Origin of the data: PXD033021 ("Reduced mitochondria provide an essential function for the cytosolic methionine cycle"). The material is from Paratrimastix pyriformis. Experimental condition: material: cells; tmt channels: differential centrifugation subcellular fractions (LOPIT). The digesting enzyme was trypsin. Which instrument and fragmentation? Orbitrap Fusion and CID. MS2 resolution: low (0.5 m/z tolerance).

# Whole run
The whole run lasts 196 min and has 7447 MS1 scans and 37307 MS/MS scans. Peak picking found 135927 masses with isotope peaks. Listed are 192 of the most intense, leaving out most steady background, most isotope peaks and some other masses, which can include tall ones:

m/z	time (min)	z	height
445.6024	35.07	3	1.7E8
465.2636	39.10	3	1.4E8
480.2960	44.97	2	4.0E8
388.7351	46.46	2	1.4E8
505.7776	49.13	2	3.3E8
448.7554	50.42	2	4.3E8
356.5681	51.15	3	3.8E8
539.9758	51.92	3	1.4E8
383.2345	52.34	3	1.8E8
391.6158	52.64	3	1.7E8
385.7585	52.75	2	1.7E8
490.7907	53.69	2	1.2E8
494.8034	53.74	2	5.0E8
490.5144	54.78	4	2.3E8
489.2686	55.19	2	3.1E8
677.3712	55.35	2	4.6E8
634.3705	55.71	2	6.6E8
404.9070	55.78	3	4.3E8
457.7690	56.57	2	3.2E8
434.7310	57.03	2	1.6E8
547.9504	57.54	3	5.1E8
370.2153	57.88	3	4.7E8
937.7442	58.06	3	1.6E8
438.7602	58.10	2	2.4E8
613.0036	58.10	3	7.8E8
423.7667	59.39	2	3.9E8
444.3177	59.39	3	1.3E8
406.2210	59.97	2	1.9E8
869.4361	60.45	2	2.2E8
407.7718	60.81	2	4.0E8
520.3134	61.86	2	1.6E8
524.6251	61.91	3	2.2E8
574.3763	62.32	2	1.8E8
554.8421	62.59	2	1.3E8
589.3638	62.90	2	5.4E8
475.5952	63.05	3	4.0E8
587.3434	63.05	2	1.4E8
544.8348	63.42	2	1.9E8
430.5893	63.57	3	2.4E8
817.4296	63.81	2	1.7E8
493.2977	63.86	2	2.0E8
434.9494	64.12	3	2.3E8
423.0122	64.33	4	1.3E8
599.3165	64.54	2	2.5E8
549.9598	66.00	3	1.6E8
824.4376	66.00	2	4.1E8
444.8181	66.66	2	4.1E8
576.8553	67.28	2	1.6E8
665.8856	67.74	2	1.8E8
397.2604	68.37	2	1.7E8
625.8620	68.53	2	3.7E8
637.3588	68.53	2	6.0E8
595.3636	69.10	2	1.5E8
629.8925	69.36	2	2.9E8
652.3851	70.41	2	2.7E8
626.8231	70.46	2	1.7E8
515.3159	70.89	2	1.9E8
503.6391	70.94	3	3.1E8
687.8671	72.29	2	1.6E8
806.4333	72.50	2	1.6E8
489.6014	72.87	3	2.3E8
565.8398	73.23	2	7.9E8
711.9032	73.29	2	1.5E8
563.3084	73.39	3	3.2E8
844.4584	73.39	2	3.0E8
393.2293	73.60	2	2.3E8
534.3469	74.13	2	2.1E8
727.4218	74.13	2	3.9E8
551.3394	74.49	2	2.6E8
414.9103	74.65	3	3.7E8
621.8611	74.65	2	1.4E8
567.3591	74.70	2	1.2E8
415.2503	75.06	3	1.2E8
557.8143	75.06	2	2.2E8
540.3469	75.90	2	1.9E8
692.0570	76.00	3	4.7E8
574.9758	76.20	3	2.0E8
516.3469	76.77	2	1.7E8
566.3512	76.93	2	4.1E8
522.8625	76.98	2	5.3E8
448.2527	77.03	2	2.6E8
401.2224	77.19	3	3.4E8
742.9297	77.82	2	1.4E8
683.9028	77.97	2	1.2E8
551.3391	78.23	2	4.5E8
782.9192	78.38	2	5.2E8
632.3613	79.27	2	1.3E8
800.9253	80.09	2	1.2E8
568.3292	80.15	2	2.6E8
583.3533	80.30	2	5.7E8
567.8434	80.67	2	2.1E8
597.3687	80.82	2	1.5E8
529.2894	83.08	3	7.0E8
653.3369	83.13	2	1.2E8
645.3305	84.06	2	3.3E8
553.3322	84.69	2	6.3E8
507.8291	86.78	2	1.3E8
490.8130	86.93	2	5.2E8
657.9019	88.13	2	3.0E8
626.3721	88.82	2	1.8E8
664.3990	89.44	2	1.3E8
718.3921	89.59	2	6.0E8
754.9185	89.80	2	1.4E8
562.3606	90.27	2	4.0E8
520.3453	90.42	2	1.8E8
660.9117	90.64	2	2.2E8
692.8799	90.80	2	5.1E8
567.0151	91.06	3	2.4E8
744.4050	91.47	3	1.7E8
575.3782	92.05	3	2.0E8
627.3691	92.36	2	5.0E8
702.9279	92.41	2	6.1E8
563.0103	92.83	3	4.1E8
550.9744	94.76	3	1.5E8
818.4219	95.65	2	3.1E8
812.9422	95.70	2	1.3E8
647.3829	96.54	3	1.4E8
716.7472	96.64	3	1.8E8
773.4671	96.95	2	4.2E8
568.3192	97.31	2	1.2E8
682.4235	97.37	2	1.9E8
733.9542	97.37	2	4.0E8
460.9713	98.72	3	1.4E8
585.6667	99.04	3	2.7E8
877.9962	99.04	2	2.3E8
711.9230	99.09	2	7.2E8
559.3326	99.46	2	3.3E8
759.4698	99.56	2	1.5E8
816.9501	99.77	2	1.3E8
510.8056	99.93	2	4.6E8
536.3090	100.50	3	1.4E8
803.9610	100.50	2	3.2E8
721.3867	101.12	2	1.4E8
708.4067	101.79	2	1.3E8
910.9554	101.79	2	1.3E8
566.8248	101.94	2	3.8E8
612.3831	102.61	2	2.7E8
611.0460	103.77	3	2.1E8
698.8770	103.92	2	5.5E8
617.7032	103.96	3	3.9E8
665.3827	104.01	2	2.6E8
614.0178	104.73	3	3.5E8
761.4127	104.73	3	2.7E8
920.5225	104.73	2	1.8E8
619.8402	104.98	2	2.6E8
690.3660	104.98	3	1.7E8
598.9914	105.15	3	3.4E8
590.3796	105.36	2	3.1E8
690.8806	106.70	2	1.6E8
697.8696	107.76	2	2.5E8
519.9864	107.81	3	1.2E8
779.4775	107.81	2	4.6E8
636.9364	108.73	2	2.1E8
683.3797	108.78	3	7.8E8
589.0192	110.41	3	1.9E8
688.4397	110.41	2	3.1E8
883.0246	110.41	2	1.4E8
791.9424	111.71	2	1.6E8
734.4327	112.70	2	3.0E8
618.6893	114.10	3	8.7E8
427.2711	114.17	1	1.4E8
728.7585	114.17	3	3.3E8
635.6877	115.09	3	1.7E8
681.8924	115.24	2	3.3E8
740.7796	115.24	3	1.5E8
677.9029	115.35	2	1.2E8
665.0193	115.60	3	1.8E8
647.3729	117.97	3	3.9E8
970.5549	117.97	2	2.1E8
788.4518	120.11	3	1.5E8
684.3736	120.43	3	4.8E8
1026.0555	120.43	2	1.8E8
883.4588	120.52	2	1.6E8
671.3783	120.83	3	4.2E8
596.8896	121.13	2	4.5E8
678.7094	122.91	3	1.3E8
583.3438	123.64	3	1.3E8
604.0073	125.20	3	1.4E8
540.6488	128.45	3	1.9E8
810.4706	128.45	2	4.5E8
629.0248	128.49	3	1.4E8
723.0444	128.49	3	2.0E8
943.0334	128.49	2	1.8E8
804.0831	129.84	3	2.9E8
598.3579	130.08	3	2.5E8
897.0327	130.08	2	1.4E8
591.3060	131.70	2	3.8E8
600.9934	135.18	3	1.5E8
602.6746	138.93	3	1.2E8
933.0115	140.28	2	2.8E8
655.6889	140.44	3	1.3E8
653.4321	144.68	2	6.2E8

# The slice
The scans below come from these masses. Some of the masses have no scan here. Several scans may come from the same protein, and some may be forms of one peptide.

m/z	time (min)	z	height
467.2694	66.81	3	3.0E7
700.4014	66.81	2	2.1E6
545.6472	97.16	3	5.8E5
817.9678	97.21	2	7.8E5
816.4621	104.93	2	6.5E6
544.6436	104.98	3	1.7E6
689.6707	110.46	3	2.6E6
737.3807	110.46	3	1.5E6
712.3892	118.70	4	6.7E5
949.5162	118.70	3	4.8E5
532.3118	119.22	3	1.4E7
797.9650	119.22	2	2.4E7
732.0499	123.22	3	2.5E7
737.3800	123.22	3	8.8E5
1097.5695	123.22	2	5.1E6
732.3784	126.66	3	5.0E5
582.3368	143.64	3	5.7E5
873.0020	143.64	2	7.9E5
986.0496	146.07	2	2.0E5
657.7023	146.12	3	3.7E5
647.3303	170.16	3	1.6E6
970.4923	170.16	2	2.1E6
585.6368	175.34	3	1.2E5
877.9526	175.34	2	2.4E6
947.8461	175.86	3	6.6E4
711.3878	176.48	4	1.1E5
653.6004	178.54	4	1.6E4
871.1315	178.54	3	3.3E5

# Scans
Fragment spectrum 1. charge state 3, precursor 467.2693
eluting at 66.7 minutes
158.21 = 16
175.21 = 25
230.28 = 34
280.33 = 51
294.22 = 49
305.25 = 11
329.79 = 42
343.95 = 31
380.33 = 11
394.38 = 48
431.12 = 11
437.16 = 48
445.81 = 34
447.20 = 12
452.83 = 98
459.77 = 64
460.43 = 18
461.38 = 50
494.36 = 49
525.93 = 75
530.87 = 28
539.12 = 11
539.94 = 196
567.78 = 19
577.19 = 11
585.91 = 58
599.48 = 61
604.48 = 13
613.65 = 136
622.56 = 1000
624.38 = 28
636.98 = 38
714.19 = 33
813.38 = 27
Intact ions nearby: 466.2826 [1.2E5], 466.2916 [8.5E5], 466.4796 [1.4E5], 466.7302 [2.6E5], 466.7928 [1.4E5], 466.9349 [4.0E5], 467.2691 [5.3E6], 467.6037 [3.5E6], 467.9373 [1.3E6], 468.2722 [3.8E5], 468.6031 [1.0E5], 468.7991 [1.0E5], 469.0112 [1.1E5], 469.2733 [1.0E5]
Peptide call: [+229.1629]-K[+229.1629]VTMC[+57.0215]FR
How sure: 0.95
Source protein: dihydropyrimidine dehydrogenase (NADP(+)) (PAPYR_2780, A0ABQ8UP25)
Marked peaks: 175.21 y1 | 294.22 b1++ | 343.95 b2++ | 394.38 b3++ | 459.77 b4++ | 461.38 precursor-H2O+++ | 530.87 b5-H2O++ | 539.94 b5++ | 613.65 b6++ | 714.19 y5 | 813.38 y6

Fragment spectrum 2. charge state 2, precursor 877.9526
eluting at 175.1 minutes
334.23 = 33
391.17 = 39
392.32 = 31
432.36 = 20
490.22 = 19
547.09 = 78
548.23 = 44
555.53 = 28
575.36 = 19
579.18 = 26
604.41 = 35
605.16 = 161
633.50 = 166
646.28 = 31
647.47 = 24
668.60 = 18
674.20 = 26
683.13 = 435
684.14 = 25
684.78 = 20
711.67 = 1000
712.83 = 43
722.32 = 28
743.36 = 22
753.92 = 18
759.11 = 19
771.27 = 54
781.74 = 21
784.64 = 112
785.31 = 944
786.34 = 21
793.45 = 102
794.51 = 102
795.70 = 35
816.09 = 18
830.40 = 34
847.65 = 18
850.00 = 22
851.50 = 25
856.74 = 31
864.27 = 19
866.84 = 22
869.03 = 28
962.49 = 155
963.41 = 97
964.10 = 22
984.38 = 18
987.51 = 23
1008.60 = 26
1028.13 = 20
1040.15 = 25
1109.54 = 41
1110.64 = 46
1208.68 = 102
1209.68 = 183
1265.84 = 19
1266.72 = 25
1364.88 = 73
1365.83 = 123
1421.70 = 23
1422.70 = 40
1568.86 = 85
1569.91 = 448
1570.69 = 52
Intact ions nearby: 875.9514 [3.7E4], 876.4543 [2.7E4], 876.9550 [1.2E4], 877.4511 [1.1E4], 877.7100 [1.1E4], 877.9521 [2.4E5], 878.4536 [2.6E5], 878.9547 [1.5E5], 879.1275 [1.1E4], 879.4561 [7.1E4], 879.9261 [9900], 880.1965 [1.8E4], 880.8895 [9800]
Peptide call: [+229.1629]-DQGFDAVFVGVGFPA
How sure: 0.90
Source protein: dihydropyrimidine dehydrogenase (NADP(+)) (PAPYR_2780, A0ABQ8UP25)
Marked peaks: 334.23 y3 | 391.17 y4 | 490.22 y5 | 646.28 y7 | 793.45 y8 | 869.03 precursor-H2O++ | 962.49 b7 | 1109.54 b8 | 1208.68 b9 | 1364.88 b11 | 1421.70 b12 | 1568.86 b13

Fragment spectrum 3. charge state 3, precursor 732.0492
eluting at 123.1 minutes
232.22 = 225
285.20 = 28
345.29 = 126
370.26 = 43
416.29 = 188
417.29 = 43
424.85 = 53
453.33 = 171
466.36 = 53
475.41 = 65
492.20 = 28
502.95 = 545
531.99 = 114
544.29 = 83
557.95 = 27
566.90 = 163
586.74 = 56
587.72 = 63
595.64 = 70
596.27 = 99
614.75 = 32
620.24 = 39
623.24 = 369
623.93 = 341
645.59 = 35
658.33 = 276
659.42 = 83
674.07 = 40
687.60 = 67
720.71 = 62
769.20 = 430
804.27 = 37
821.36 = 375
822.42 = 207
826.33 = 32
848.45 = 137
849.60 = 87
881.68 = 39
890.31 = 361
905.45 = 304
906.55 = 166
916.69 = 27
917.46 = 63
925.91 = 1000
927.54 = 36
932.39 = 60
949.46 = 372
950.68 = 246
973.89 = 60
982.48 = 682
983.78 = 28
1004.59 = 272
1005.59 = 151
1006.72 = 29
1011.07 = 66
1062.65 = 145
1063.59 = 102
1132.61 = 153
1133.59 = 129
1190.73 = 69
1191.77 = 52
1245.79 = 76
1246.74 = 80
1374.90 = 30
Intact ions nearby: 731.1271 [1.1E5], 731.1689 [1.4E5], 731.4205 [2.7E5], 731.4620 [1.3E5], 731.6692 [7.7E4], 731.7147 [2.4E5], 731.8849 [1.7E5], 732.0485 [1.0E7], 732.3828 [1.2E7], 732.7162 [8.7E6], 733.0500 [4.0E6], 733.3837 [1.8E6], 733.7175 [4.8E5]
Peptide call: [+229.1629]-MMQDLGVQIQYNQALGR
How sure: 0.99
Source protein: dihydropyrimidine dehydrogenase (NADP(+)) (PAPYR_2780, A0ABQ8UP25)
Marked peaks: 232.22 y2 | 345.29 y3 | 416.29 y4 | 417.29 y4 isotope | 453.33 b6++ | 475.41 y8++ | 492.20 b2 | 502.95 b7++ | 531.99 y9++ | 544.29 y5 | 557.95 b8-H2O++ | 566.90 b8++ | 596.27 y10++ | 620.24 b3 | 623.24 b9++ | 645.59 y11++ | 658.33 y6 | 659.42 y6 isotope | 674.07 y12++ | 687.60 b10++ | 769.20 b11++ | 821.36 y7 | 822.42 y7 isotope | 848.45 b5 | 849.60 b5 isotope | 890.31 b13++ | 905.45 b6 | 906.55 b6 isotope | 917.46 y16++ | 925.91 b14++ | 949.46 y8 | 982.48 b15++ | 1004.59 b7 | 1005.59 b7 isotope | 1062.65 y9 | 1063.59 y9 isotope | 1132.61 b8 | 1133.59 b8 isotope | 1190.73 y10 | 1191.77 y10 isotope | 1245.79 b9

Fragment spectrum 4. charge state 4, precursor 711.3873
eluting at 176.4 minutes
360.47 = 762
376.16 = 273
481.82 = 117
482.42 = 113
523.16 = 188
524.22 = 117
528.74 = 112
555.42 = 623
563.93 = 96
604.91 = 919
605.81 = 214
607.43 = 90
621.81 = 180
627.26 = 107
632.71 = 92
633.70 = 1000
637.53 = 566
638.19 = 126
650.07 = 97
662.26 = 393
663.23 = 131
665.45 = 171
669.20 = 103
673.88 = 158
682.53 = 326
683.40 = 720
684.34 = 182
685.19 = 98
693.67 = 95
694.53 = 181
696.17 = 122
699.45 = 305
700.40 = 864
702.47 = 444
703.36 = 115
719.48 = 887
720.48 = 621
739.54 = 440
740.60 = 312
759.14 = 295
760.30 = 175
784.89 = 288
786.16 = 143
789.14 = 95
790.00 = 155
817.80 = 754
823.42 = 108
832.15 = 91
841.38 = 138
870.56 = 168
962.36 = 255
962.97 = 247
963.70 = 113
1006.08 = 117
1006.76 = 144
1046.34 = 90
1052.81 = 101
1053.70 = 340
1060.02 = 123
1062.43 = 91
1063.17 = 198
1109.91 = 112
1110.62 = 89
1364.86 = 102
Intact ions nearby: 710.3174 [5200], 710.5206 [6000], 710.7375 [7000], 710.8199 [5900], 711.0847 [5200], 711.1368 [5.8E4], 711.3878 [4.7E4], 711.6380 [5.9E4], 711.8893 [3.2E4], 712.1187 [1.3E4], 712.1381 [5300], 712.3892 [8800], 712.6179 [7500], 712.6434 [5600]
Peptide call: [+229.1629]-DQGFDAVFVGVGFPAAN[+0.9840]SIPVFK[+229.1629] with an M+1 precursor
How sure: 0.80
Close rivals: none of these (0.20)
Source protein: dihydropyrimidine dehydrogenase (NADP(+)) (PAPYR_2780, A0ABQ8UP25), if the peptide is right
Marked peaks: 360.47 y4++ | 376.16 y1 | 523.16 y2 | 555.42 b8++ | 604.91 b9++ | 637.53 y10++ | 673.88 b11-H2O++ | 682.53 b11++ | 719.48 y4 | 739.54 y12++ | 784.89 b13++ | 789.14 y13++ | 817.80 y14++ | 962.36 b7 | 1062.43 b19++ | 1110.62 b20++

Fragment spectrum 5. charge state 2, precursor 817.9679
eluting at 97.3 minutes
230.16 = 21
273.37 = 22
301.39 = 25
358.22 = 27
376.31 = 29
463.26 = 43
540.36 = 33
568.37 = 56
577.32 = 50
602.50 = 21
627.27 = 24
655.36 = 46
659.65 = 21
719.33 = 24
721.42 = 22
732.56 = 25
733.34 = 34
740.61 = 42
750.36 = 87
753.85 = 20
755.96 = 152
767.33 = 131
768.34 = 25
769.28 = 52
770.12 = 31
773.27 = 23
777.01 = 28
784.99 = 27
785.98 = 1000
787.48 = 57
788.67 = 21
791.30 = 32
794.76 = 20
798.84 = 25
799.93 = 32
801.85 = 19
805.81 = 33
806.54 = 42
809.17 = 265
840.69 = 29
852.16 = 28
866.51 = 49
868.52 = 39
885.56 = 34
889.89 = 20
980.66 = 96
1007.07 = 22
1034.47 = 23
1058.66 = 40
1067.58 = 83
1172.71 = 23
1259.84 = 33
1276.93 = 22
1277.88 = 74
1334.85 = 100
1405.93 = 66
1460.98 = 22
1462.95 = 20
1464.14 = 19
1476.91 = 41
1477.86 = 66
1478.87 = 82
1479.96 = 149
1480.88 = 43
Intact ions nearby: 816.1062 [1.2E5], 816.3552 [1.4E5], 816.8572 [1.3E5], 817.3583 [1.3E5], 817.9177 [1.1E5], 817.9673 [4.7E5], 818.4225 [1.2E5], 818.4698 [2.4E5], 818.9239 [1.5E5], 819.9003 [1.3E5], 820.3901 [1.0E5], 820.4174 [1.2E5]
Peptide call: [+229.1629]-AGPLSNVW[+3.9949]NSK[+229.1629]
How sure: 0.90
Source protein: dihydropyrimidine dehydrogenase (NADP(+)) (PAPYR_2780, A0ABQ8UP25)
Marked peaks: 273.37 a1 | 301.39 b1 | 376.31 y1 | 463.26 y2 | 540.36 a4 | 568.37 b4 | 577.32 y3 | 655.36 b5 | 750.36 y4-NH3 | 767.33 y4 | 768.34 y4 isotope | 769.28 b6 | 770.12 b6 isotope | 809.17 precursor-H2O++ | 866.51 y5 | 868.52 b7 | 980.66 y6 | 1058.66 b8 | 1067.58 y7 | 1172.71 b9 | 1277.88 y9 | 1334.85 y10

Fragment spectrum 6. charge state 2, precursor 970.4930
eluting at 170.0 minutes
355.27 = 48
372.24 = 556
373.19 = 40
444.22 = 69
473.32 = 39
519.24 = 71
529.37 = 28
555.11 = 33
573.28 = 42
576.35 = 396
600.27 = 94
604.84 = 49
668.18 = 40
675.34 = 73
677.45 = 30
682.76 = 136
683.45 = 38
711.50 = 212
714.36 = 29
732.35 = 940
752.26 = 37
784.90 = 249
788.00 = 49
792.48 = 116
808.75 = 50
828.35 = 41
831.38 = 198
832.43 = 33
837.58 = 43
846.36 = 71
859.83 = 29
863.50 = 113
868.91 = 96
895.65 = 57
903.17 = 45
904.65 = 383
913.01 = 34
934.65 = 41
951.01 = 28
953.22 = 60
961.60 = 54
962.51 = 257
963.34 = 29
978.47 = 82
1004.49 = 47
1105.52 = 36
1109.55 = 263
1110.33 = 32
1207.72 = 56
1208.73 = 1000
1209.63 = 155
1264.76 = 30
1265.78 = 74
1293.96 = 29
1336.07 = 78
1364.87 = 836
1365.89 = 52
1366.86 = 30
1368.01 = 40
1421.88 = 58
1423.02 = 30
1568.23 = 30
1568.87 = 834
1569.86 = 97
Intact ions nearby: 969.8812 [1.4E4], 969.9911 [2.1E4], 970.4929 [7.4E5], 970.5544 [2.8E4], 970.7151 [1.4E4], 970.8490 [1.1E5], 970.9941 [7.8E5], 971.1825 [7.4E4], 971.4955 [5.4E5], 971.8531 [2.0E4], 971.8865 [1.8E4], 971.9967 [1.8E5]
Compared with scan 2, this peptide measures about 185.08 Da heavier. The peaks in common include scan 2's b7, b8, b9, b11, b12 and b13. Shifted by that mass: scan 2's y3 to 519.24 (y5 here), y4 to 576.35 (y6 here), y5 to 675.34 (y7 here), y7 to 831.38 (y9 here), y8 to 978.47 (y10 here).
Peptide call: [+229.1629]-DQGFDAVFVGVGFPAAN
How sure: 0.99
Source protein: dihydropyrimidine dehydrogenase (NADP(+)) (PAPYR_2780, A0ABQ8UP25)
Marked peaks: 355.27 y4-NH3 | 372.24 y4 | 373.19 y4 isotope | 473.32 b2 | 519.24 y5 | 576.35 y6 | 675.34 y7 | 677.45 b4 | 714.36 y8-H2O | 732.35 y8 | 792.48 b5 | 831.38 y9 | 832.43 y9 isotope | 846.36 b6-NH3 | 863.50 b6 | 934.65 a7 | 962.51 b7 | 963.34 b7 isotope | 978.47 y10 | 1109.55 b8 | 1208.73 b9 | 1209.63 b9 isotope | 1265.78 b10 | 1364.87 b11 | 1365.89 b11 isotope | 1421.88 b12 | 1423.02 b12 isotope | 1568.87 b13 | 1569.86 b13 isotope

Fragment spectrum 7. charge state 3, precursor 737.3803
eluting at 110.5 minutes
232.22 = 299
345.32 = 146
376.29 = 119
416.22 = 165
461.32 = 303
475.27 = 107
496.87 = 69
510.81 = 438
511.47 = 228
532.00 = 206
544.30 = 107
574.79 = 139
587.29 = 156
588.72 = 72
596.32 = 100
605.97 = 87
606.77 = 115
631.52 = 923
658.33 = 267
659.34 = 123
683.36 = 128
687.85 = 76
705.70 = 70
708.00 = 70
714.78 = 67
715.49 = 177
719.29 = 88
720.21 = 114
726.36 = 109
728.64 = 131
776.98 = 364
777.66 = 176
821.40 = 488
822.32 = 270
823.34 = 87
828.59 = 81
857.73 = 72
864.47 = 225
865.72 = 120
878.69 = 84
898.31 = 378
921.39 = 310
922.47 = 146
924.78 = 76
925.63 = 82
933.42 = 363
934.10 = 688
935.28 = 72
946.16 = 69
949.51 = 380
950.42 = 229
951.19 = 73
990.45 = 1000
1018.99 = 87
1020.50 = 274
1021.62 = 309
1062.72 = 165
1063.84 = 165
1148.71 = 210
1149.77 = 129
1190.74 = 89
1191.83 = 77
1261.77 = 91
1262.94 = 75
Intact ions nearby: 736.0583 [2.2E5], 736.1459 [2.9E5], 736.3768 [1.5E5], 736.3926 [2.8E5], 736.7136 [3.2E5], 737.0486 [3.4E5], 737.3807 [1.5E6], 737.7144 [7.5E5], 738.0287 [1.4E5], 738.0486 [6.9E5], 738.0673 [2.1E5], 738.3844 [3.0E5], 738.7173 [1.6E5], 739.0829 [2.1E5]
Against scan 3, the neutral mass is about 15.99 Da heavier. The peaks in common include scan 3's y4, y5, y6, y7, y8, y8++, y9++ and y10. Moved by the same mass, divided by the ion's charge: scan 3's b5 to 864.47, b6 to 921.39, b6++ to 461.32, b7 to 1020.50, b7++ to 510.81.
Peptide call: [+229.1629]-MM[+15.9949]QDLGVQIQYNQALGR
How sure: 0.55
Close rivals: [+229.1629]-M[+15.9949]MQDLGVQIQYNQALGR (0.40)
Source protein: dihydropyrimidine dehydrogenase (NADP(+)) (PAPYR_2780, A0ABQ8UP25)
Marked peaks under the best match: 232.22 y2 | 345.32 y3 | 376.29 b4++ | 416.22 y4 | 461.32 b6++ | 475.27 y8++ | 510.81 b7++ | 532.00 y9++ | 544.30 y5 | 574.79 b8++ | 631.52 b9++ | 658.33 y6 | 659.34 y6 isotope | 776.98 b11++ | 821.40 y7 | 822.32 y7 isotope | 864.47 b5 | 898.31 b13++ | 921.39 b6 | 922.47 b6 isotope | 925.63 y16++ | 933.42 b14++ | 949.51 y8 | 950.42 y8 isotope | 990.45 b15++ | 1018.99 b16++ | 1020.50 b7 | 1190.74 y10 | 1191.83 y10 isotope | 1261.77 b9 | 1262.94 b9 isotope

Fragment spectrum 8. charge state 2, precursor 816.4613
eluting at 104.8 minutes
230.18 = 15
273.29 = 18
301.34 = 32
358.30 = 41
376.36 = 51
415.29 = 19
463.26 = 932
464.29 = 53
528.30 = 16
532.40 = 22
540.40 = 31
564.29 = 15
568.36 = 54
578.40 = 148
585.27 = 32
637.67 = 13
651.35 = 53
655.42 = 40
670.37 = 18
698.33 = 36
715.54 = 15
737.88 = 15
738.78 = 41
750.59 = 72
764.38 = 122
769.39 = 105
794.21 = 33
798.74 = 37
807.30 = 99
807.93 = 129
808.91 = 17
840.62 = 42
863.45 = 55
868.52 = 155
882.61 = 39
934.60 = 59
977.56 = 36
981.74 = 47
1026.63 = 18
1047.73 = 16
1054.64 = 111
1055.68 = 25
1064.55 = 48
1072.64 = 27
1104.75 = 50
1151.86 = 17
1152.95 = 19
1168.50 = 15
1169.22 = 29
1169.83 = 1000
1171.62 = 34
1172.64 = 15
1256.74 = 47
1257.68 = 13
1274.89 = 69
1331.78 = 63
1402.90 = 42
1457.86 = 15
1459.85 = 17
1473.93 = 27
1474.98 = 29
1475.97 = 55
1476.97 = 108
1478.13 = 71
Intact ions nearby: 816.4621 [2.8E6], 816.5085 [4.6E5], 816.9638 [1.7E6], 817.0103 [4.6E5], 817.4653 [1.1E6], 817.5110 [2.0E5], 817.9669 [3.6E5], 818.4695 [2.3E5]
Relative to scan 5, the neutral mass is about 3.01 Da lighter. The peaks in common include scan 5's b1, b4, b5, b6, b7, y1 and y2. Moved by the same mass: that scan's b9 to 1169.83, y4 to 764.38, y5 to 863.45, y6 to 977.56, y7 to 1064.55.
Peptide call: [+229.1629]-AGPLSNVWN[+0.9840]SK[+229.1629]
How sure: 0.99
Source protein: dihydropyrimidine dehydrogenase (NADP(+)) (PAPYR_2780, A0ABQ8UP25)
Marked peaks: 301.34 b1 | 376.36 y1 | 463.26 y2 | 464.29 y2 isotope | 540.40 a4 | 568.36 b4 | 578.40 y3 | 655.42 b5 | 764.38 y4 | 769.39 b6 | 807.30 precursor-H2O++ | 840.62 a7 | 863.45 y5 | 868.52 b7 | 977.56 y6 | 1054.64 b8 | 1055.68 b8 isotope | 1064.55 y7 | 1169.83 b9 | 1274.89 y9 | 1331.78 y10

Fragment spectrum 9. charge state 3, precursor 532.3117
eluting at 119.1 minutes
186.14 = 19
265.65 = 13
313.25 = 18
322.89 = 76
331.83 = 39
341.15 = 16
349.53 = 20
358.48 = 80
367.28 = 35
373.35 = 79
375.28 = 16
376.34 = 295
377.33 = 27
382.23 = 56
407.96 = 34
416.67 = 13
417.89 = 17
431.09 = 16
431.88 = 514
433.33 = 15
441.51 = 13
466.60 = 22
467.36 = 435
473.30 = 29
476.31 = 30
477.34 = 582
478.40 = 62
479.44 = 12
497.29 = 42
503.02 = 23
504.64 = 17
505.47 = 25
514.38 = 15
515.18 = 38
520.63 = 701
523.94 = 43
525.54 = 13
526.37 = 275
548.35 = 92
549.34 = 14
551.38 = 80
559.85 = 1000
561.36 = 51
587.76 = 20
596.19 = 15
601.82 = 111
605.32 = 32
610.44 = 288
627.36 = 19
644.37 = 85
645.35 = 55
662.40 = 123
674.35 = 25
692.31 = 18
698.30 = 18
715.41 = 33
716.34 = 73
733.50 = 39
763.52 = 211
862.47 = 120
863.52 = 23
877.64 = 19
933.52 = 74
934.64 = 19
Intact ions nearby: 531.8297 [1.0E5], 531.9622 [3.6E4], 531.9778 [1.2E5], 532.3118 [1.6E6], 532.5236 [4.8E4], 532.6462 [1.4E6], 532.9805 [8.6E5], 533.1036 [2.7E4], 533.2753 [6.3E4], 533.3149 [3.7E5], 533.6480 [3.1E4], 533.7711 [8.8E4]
Peptide call: [+229.1629]-DFLSAVANATK[+229.1629]
How sure: 0.99
Source protein: dihydropyrimidine dehydrogenase (NADP(+)) (PAPYR_2780, A0ABQ8UP25)
Marked peaks: 331.83 y4++ | 367.28 y5++ | 373.35 b5-H2O++ | 376.34 y1 | 377.33 y1 isotope | 382.23 b5++ | 431.88 b6++ | 467.36 b7++ | 477.34 y2 | 478.40 y2 isotope | 526.37 precursor-H2O+++ | 548.35 y3 | 549.34 y3 isotope | 559.85 b9++ | 601.82 b10-H2O++ or b10-NH3++ | 605.32 b3 | 610.44 b10++ | 644.37 y4-H2O | 662.40 y4 | 674.35 b4-H2O | 715.41 y5-H2O | 733.50 y5 | 763.52 b5 | 862.47 b6 | 863.52 b6 isotope | 933.52 b7 | 934.64 b7 isotope

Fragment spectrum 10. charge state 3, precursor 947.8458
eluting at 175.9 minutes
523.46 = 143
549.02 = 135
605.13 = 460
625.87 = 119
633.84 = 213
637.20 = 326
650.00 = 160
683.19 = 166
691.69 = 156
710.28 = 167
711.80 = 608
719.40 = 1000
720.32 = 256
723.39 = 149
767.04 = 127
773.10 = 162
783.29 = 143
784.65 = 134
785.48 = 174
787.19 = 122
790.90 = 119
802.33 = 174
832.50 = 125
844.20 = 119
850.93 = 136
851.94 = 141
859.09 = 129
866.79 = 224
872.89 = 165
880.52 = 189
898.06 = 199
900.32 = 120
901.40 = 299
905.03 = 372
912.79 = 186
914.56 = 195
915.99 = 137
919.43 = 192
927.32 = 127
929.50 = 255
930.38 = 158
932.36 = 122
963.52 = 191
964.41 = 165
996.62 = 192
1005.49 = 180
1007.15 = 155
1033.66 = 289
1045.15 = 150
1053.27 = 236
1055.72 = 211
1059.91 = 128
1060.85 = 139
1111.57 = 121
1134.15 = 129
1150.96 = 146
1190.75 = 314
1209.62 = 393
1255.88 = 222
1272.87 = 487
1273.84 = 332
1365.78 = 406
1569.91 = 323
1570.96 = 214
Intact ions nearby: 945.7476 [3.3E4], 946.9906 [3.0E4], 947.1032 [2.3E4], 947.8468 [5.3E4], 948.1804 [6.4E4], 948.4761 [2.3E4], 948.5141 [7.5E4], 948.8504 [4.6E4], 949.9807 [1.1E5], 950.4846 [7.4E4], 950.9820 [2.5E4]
Peptide call: [+229.1629]-DQ[+0.9840]GFDAVFVGVGFPAANSIPVFK[+229.1629]
How sure: 0.85
Close rivals: none of these (0.15)
Source protein: dihydropyrimidine dehydrogenase (NADP(+)) (PAPYR_2780, A0ABQ8UP25)
Marked peaks: 523.46 y2 | 637.20 y10++ | 711.80 b12++ | 719.40 y4 | 720.32 y4 isotope | 785.48 b13++ | 832.50 y5 | 866.79 y15++ | 905.03 b16++ | 919.43 y6 | 963.52 b7 | 996.62 b18-H2O++ | 1005.49 b18++ | 1033.66 y7 | 1053.27 b19-H2O++ | 1209.62 b9 | 1272.87 y10 | 1273.84 y10 isotope | 1365.78 b11 | 1569.91 b13 | 1570.96 b13 isotope

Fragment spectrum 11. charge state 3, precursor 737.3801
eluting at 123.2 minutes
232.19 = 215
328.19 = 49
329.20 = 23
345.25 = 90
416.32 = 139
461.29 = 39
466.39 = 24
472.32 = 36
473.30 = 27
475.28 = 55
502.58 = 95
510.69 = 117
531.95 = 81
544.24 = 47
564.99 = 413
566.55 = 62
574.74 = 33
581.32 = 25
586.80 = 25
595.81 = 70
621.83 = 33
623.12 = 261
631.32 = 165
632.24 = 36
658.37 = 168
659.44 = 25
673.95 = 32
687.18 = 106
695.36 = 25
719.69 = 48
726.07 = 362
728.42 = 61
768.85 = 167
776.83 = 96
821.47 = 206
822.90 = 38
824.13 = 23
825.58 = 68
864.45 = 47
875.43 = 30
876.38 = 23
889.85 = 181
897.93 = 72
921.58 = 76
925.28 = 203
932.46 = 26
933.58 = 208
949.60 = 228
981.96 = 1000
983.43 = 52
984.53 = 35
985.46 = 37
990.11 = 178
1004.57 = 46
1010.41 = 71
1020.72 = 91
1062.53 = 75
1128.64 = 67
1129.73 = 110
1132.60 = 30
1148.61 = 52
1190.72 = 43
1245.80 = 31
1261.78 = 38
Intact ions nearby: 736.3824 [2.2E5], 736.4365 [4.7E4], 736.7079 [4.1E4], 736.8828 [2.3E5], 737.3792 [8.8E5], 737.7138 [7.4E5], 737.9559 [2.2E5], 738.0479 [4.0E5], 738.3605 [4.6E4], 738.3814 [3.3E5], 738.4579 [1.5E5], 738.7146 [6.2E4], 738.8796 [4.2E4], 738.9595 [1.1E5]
Relative to scan 3, the neutral mass is about 15.99 Da heavier. Shared peaks include that scan's y7, y8, y8++, y9, y9++, y10, y10++ and y12++. Shifted by that mass, divided by the ion's charge: scan 3's b5 to 864.45, b6 to 921.58, b8 to 1148.61, b9 to 1261.78, b9++ to 631.32.
Peptide call: [+229.1629]-MM[+15.9949]QDLGVQIQYNQALGR
How sure: 0.75
Close rivals: [+229.1629]-M[+15.9949]MQDLGVQIQYNQALGR (0.20)
Source protein: dihydropyrimidine dehydrogenase (NADP(+)) (PAPYR_2780, A0ABQ8UP25)
Marked peaks under the best match: 232.19 y2 | 328.19 y3-NH3 | 345.25 y3 | 416.32 y4 | 475.28 y8++ | 531.95 y9++ | 595.81 y10++ | 631.32 b9++ | 658.37 y6 | 659.44 y6 isotope | 673.95 y12++ | 695.36 b10++ | 776.83 b11++ | 821.47 y7 | 864.45 b5 | 897.93 b13++ | 921.58 b6 | 932.46 y8-NH3 | 933.58 b14++ | 949.60 y8 | 990.11 b15++ | 1062.53 y9 | 1148.61 b8 | 1190.72 y10 | 1261.78 b9

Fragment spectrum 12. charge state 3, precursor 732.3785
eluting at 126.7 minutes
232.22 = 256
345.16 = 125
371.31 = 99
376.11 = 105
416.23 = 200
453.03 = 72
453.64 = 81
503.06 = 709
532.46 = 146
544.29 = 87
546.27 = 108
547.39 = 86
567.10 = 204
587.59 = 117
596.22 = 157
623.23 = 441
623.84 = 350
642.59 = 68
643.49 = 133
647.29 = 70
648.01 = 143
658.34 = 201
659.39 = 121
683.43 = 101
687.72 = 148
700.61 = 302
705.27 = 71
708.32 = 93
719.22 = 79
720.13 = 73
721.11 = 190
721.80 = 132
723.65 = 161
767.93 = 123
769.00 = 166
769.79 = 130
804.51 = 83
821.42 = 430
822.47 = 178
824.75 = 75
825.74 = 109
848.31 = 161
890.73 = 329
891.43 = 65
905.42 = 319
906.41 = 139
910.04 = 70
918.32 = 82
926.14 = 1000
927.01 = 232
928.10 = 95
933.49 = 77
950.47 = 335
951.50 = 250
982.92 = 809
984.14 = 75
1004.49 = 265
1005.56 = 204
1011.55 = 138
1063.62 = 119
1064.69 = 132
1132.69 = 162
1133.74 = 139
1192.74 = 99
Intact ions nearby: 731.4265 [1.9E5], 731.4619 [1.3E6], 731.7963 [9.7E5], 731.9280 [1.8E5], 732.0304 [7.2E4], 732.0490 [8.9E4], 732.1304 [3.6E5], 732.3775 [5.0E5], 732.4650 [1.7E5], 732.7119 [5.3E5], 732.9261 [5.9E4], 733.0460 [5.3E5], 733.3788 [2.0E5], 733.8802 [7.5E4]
Peptide call: [+229.1629]-MMQDLGVQIQ[+0.9840]YNQALGR
How sure: 0.45
Close rivals: [+229.1629]-MMQDLGVQIQYN[+0.9840]QALGR (0.25); [+229.1629]-MMQDLGVQIQYNQ[+0.9840]ALGR (0.25)
Source protein: dihydropyrimidine dehydrogenase (NADP(+)) (PAPYR_2780, A0ABQ8UP25)
Marked peaks under the best match: 232.22 y2 | 345.16 y3 | 416.23 y4 | 532.46 y9++ | 544.29 y5 | 567.10 b8++ | 596.22 y10++ | 623.23 b9++ | 658.34 y6 | 687.72 b10++ | 821.42 y7 | 822.47 y7 isotope | 848.31 b5 | 890.73 b13++ | 905.42 b6 | 906.41 b6 isotope | 926.14 b14++ | 933.49 y8-NH3 | 950.47 y8 | 951.50 y8 isotope | 982.92 b15++ | 1004.49 b7 | 1005.56 b7 isotope | 1063.62 y9 | 1132.69 b8 | 1133.74 b8 isotope

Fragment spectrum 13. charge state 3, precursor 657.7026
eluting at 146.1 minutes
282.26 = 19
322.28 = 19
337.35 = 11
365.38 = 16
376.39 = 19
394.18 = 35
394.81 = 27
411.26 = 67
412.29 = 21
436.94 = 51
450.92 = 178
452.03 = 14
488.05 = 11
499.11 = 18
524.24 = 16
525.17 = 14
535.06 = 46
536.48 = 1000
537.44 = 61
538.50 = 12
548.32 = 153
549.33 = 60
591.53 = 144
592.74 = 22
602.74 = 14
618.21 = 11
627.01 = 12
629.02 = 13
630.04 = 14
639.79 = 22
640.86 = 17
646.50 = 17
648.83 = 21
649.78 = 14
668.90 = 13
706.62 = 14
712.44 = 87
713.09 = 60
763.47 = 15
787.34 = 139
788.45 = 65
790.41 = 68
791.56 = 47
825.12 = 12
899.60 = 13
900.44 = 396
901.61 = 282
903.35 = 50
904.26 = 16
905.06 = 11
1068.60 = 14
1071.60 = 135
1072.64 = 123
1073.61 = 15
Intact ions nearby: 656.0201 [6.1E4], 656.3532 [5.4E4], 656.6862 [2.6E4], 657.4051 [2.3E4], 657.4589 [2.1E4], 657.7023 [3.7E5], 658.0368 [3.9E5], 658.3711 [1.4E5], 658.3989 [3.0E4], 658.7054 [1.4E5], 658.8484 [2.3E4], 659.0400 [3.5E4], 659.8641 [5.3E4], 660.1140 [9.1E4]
Peptide call: [+229.1629]-QPFAGGIPAIEIPQ[+0.9840]FR
How sure: 0.90
Source protein: dihydropyrimidine dehydrogenase (NADP(+)) (PAPYR_2780, A0ABQ8UP25)
Marked peaks: 450.92 y3 or b7++ | 535.06 b9++ | 536.48 y9++ | 548.32 y4 | 549.33 y4 isotope | 591.53 b10++ | 712.44 b12++ or b5-H2O | 787.34 b6 | 788.45 b6 isotope | 790.41 y6 | 900.44 b7 | 901.61 b7 isotope | 903.35 y7 | 904.26 y7 isotope | 1071.60 y9

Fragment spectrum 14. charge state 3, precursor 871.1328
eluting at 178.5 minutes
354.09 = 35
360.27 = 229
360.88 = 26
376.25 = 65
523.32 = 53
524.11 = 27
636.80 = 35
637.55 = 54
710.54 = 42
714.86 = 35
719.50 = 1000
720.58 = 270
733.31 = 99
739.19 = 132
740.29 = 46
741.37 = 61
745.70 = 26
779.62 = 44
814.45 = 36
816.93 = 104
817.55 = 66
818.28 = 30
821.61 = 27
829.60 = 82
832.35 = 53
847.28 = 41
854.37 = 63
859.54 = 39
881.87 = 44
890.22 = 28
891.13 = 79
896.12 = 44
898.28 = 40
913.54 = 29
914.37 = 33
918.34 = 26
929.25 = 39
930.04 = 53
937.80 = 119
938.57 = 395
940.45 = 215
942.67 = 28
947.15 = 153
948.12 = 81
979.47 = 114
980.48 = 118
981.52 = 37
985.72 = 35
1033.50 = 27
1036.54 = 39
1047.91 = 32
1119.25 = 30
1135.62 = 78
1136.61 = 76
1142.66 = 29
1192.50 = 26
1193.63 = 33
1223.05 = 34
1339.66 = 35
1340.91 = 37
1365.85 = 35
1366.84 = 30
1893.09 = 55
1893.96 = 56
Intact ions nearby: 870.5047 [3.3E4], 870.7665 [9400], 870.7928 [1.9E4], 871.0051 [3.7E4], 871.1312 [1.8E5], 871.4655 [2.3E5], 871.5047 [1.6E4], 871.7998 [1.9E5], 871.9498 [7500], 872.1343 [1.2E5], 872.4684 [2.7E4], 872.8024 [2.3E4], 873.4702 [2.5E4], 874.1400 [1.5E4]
Compared with scan 10, the neutral mass is about 230.14 Da lighter. The peaks in common include that scan's y2, y4 and y7. Moved by the same mass: that scan's b7 to 733.31, b9 to 979.47, b11 to 1135.62, b13 to 1339.66.
Peptide call: DQGFDAVFVGVGFPAANSIPVFK[+229.1629]
How sure: 0.99
Source protein: dihydropyrimidine dehydrogenase (NADP(+)) (PAPYR_2780, A0ABQ8UP25)
Marked peaks: 360.27 y4++ | 376.25 y1 | 523.32 y2 | 719.50 y4 | 720.58 y4 isotope | 733.31 b7 | 739.19 y12++ | 779.62 y13-H2O++ | 816.93 y14++ | 937.80 b19-H2O++ | 940.45 y16++ | 947.15 b19++ | 979.47 b9 | 980.48 y17-H2O++ | 1033.50 y7 | 1036.54 b10 | 1135.62 b11 | 1192.50 b12 | 1339.66 b13

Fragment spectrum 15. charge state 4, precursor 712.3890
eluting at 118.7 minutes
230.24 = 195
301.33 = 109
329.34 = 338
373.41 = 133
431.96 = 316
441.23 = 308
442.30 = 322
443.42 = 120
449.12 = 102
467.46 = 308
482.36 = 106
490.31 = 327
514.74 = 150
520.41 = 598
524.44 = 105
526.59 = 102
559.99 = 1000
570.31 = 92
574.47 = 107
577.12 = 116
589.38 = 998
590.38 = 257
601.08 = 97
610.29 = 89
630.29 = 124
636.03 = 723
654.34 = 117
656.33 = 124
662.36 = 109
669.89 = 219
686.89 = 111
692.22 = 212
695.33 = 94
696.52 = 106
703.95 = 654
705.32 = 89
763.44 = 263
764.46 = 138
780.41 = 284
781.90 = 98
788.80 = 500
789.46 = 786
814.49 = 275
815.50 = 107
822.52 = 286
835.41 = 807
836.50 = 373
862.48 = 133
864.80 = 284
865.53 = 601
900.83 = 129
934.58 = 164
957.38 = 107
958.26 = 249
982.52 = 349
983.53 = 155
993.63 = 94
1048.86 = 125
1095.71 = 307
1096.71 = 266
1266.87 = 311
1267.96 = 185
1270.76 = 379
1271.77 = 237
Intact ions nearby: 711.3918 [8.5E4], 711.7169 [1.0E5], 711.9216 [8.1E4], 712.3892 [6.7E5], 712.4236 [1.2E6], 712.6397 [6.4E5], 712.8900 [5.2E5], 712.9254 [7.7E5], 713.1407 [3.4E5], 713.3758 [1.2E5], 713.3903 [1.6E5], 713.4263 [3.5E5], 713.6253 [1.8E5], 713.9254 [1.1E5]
Compared with scan 9, the neutral mass is about 1251.61 Da heavier. Recurring here: scan 9's b5 and b6. Moved by the same mass, divided by the ion's charge: scan 9's y4++ to 957.38 (y16++ here).
Peptide call: [+229.1629]-DFLSAVANATK[+229.1629]PGM[+15.9949]M[+15.9949]PAATPLPR
How sure: 0.98
Source protein: dihydropyrimidine dehydrogenase (NADP(+)) (PAPYR_2780, A0ABQ8UP25)
Marked peaks: 482.36 y4 | 636.03 y12++ | 654.34 y6 | 692.22 b4 | 763.44 b5 | 764.46 b5 isotope | 789.46 b11++ | 814.49 y13++ | 822.52 y8 | 862.48 b6 | 900.83 y15++ | 957.38 y16++ | 1270.76 y12 | 1271.77 y12 isotope

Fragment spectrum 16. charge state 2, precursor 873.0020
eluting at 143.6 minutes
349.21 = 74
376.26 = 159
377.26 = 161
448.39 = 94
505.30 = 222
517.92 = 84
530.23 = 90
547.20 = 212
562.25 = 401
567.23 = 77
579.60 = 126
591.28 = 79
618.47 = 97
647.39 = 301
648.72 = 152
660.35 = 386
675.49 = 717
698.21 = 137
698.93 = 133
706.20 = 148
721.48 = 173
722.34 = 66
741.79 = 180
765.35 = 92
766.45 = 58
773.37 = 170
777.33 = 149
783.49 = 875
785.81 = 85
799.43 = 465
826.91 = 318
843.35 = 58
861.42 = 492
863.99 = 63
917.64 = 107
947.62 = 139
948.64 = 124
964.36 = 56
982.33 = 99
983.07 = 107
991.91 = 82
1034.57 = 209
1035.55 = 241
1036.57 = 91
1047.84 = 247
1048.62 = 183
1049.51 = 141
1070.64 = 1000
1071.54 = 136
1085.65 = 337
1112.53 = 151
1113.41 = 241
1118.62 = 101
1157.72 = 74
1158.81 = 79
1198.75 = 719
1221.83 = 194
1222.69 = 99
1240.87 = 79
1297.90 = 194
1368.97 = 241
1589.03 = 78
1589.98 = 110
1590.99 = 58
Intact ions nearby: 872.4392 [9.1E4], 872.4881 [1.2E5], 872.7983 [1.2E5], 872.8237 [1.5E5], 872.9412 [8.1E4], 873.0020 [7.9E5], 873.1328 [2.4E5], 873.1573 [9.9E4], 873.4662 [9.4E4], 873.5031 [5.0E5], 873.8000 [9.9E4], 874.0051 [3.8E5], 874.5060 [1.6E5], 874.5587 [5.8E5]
Peptide call: [+229.1629]-FAGGIPAIEIPQFR
How sure: 0.99
Source protein: dihydropyrimidine dehydrogenase (NADP(+)) (PAPYR_2780, A0ABQ8UP25)
Marked peaks: 349.21 a1 | 377.26 b1 | 448.39 b2 | 505.30 b3 | 530.23 y4-NH3 | 547.20 y4 | 562.25 b4 | 647.39 a5 | 660.35 y5 | 675.49 b5 | 843.35 b7 | 863.99 precursor-H2O++ | 1070.64 y9 | 1071.54 y9 isotope | 1085.65 b9 | 1198.75 b10 | 1240.87 y11 | 1297.90 y12 | 1368.97 y13

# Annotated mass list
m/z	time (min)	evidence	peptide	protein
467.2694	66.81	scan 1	[+229.1629]-K[+229.1629]VTMC[+57.0215]FR	dihydropyrimidine dehydrogenase (NADP(+)) (A0ABQ8UP25)
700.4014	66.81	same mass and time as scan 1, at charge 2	[+229.1629]-K[+229.1629]VTMC[+57.0215]FR	dihydropyrimidine dehydrogenase (NADP(+)) (A0ABQ8UP25)
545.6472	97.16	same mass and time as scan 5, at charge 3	[+229.1629]-AGPLSNVW[+3.9949]NSK[+229.1629]	dihydropyrimidine dehydrogenase (NADP(+)) (A0ABQ8UP25)
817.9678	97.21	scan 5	[+229.1629]-AGPLSNVW[+3.9949]NSK[+229.1629]	dihydropyrimidine dehydrogenase (NADP(+)) (A0ABQ8UP25)
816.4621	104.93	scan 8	[+229.1629]-AGPLSNVWN[+0.9840]SK[+229.1629]	dihydropyrimidine dehydrogenase (NADP(+)) (A0ABQ8UP25)
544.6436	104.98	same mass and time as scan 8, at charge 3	[+229.1629]-AGPLSNVWN[+0.9840]SK[+229.1629]	dihydropyrimidine dehydrogenase (NADP(+)) (A0ABQ8UP25)
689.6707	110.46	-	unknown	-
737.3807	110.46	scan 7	[+229.1629]-MM[+15.9949]QDLGVQIQYNQALGR (site uncertain)	dihydropyrimidine dehydrogenase (NADP(+)) (A0ABQ8UP25)
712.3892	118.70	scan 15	[+229.1629]-DFLSAVANATK[+229.1629]PGM[+15.9949]M[+15.9949]PAATPLPR	dihydropyrimidine dehydrogenase (NADP(+)) (A0ABQ8UP25)
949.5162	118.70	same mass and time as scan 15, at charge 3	[+229.1629]-DFLSAVANATK[+229.1629]PGM[+15.9949]M[+15.9949]PAATPLPR	dihydropyrimidine dehydrogenase (NADP(+)) (A0ABQ8UP25)
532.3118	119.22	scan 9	[+229.1629]-DFLSAVANATK[+229.1629]	dihydropyrimidine dehydrogenase (NADP(+)) (A0ABQ8UP25)
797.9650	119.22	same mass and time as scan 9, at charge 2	[+229.1629]-DFLSAVANATK[+229.1629]	dihydropyrimidine dehydrogenase (NADP(+)) (A0ABQ8UP25)
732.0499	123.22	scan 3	[+229.1629]-MMQDLGVQIQYNQALGR	dihydropyrimidine dehydrogenase (NADP(+)) (A0ABQ8UP25)
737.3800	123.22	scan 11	[+229.1629]-MM[+15.9949]QDLGVQIQYNQALGR (site uncertain)	dihydropyrimidine dehydrogenase (NADP(+)) (A0ABQ8UP25)
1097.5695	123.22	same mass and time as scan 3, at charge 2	[+229.1629]-MMQDLGVQIQYNQALGR	dihydropyrimidine dehydrogenase (NADP(+)) (A0ABQ8UP25)
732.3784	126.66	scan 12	[+229.1629]-MMQDLGVQIQ[+0.9840]YNQALGR (site uncertain)	dihydropyrimidine dehydrogenase (NADP(+)) (A0ABQ8UP25)
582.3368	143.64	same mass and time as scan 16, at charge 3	[+229.1629]-FAGGIPAIEIPQFR	dihydropyrimidine dehydrogenase (NADP(+)) (A0ABQ8UP25)
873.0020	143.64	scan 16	[+229.1629]-FAGGIPAIEIPQFR	dihydropyrimidine dehydrogenase (NADP(+)) (A0ABQ8UP25)
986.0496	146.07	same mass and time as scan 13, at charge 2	[+229.1629]-QPFAGGIPAIEIPQ[+0.9840]FR	dihydropyrimidine dehydrogenase (NADP(+)) (A0ABQ8UP25)
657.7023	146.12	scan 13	[+229.1629]-QPFAGGIPAIEIPQ[+0.9840]FR	dihydropyrimidine dehydrogenase (NADP(+)) (A0ABQ8UP25)
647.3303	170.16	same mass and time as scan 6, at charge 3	[+229.1629]-DQGFDAVFVGVGFPAAN	dihydropyrimidine dehydrogenase (NADP(+)) (A0ABQ8UP25)
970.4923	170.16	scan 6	[+229.1629]-DQGFDAVFVGVGFPAAN	dihydropyrimidine dehydrogenase (NADP(+)) (A0ABQ8UP25)
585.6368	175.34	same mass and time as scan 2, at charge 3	[+229.1629]-DQGFDAVFVGVGFPA	dihydropyrimidine dehydrogenase (NADP(+)) (A0ABQ8UP25)
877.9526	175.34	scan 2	[+229.1629]-DQGFDAVFVGVGFPA	dihydropyrimidine dehydrogenase (NADP(+)) (A0ABQ8UP25)
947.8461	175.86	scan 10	[+229.1629]-DQ[+0.9840]GFDAVFVGVGFPAANSIPVFK[+229.1629]	dihydropyrimidine dehydrogenase (NADP(+)) (A0ABQ8UP25)
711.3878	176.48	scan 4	[+229.1629]-DQGFDAVFVGVGFPAAN[+0.9840]SIPVFK[+229.1629] with an M+1 precursor (uncertain)	dihydropyrimidine dehydrogenase (NADP(+)) (A0ABQ8UP25), if the peptide is right
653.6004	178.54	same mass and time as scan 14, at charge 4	DQGFDAVFVGVGFPAANSIPVFK[+229.1629]	dihydropyrimidine dehydrogenase (NADP(+)) (A0ABQ8UP25)
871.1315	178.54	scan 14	DQGFDAVFVGVGFPAANSIPVFK[+229.1629]	dihydropyrimidine dehydrogenase (NADP(+)) (A0ABQ8UP25)

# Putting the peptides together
- Scans 1, 2, 3, 5, 6, 7, 8, 9, 10, 11, 12, 13, 14, 15 and 16: 10 peptides of dihydropyrimidine dehydrogenase (NADP(+)) (PAPYR_2780, A0ABQ8UP25). These scans cover residues 215-230, 242-258, 267-289, 291-324 and 352-358 of its 1051 residues. Scan 4 may belong here too.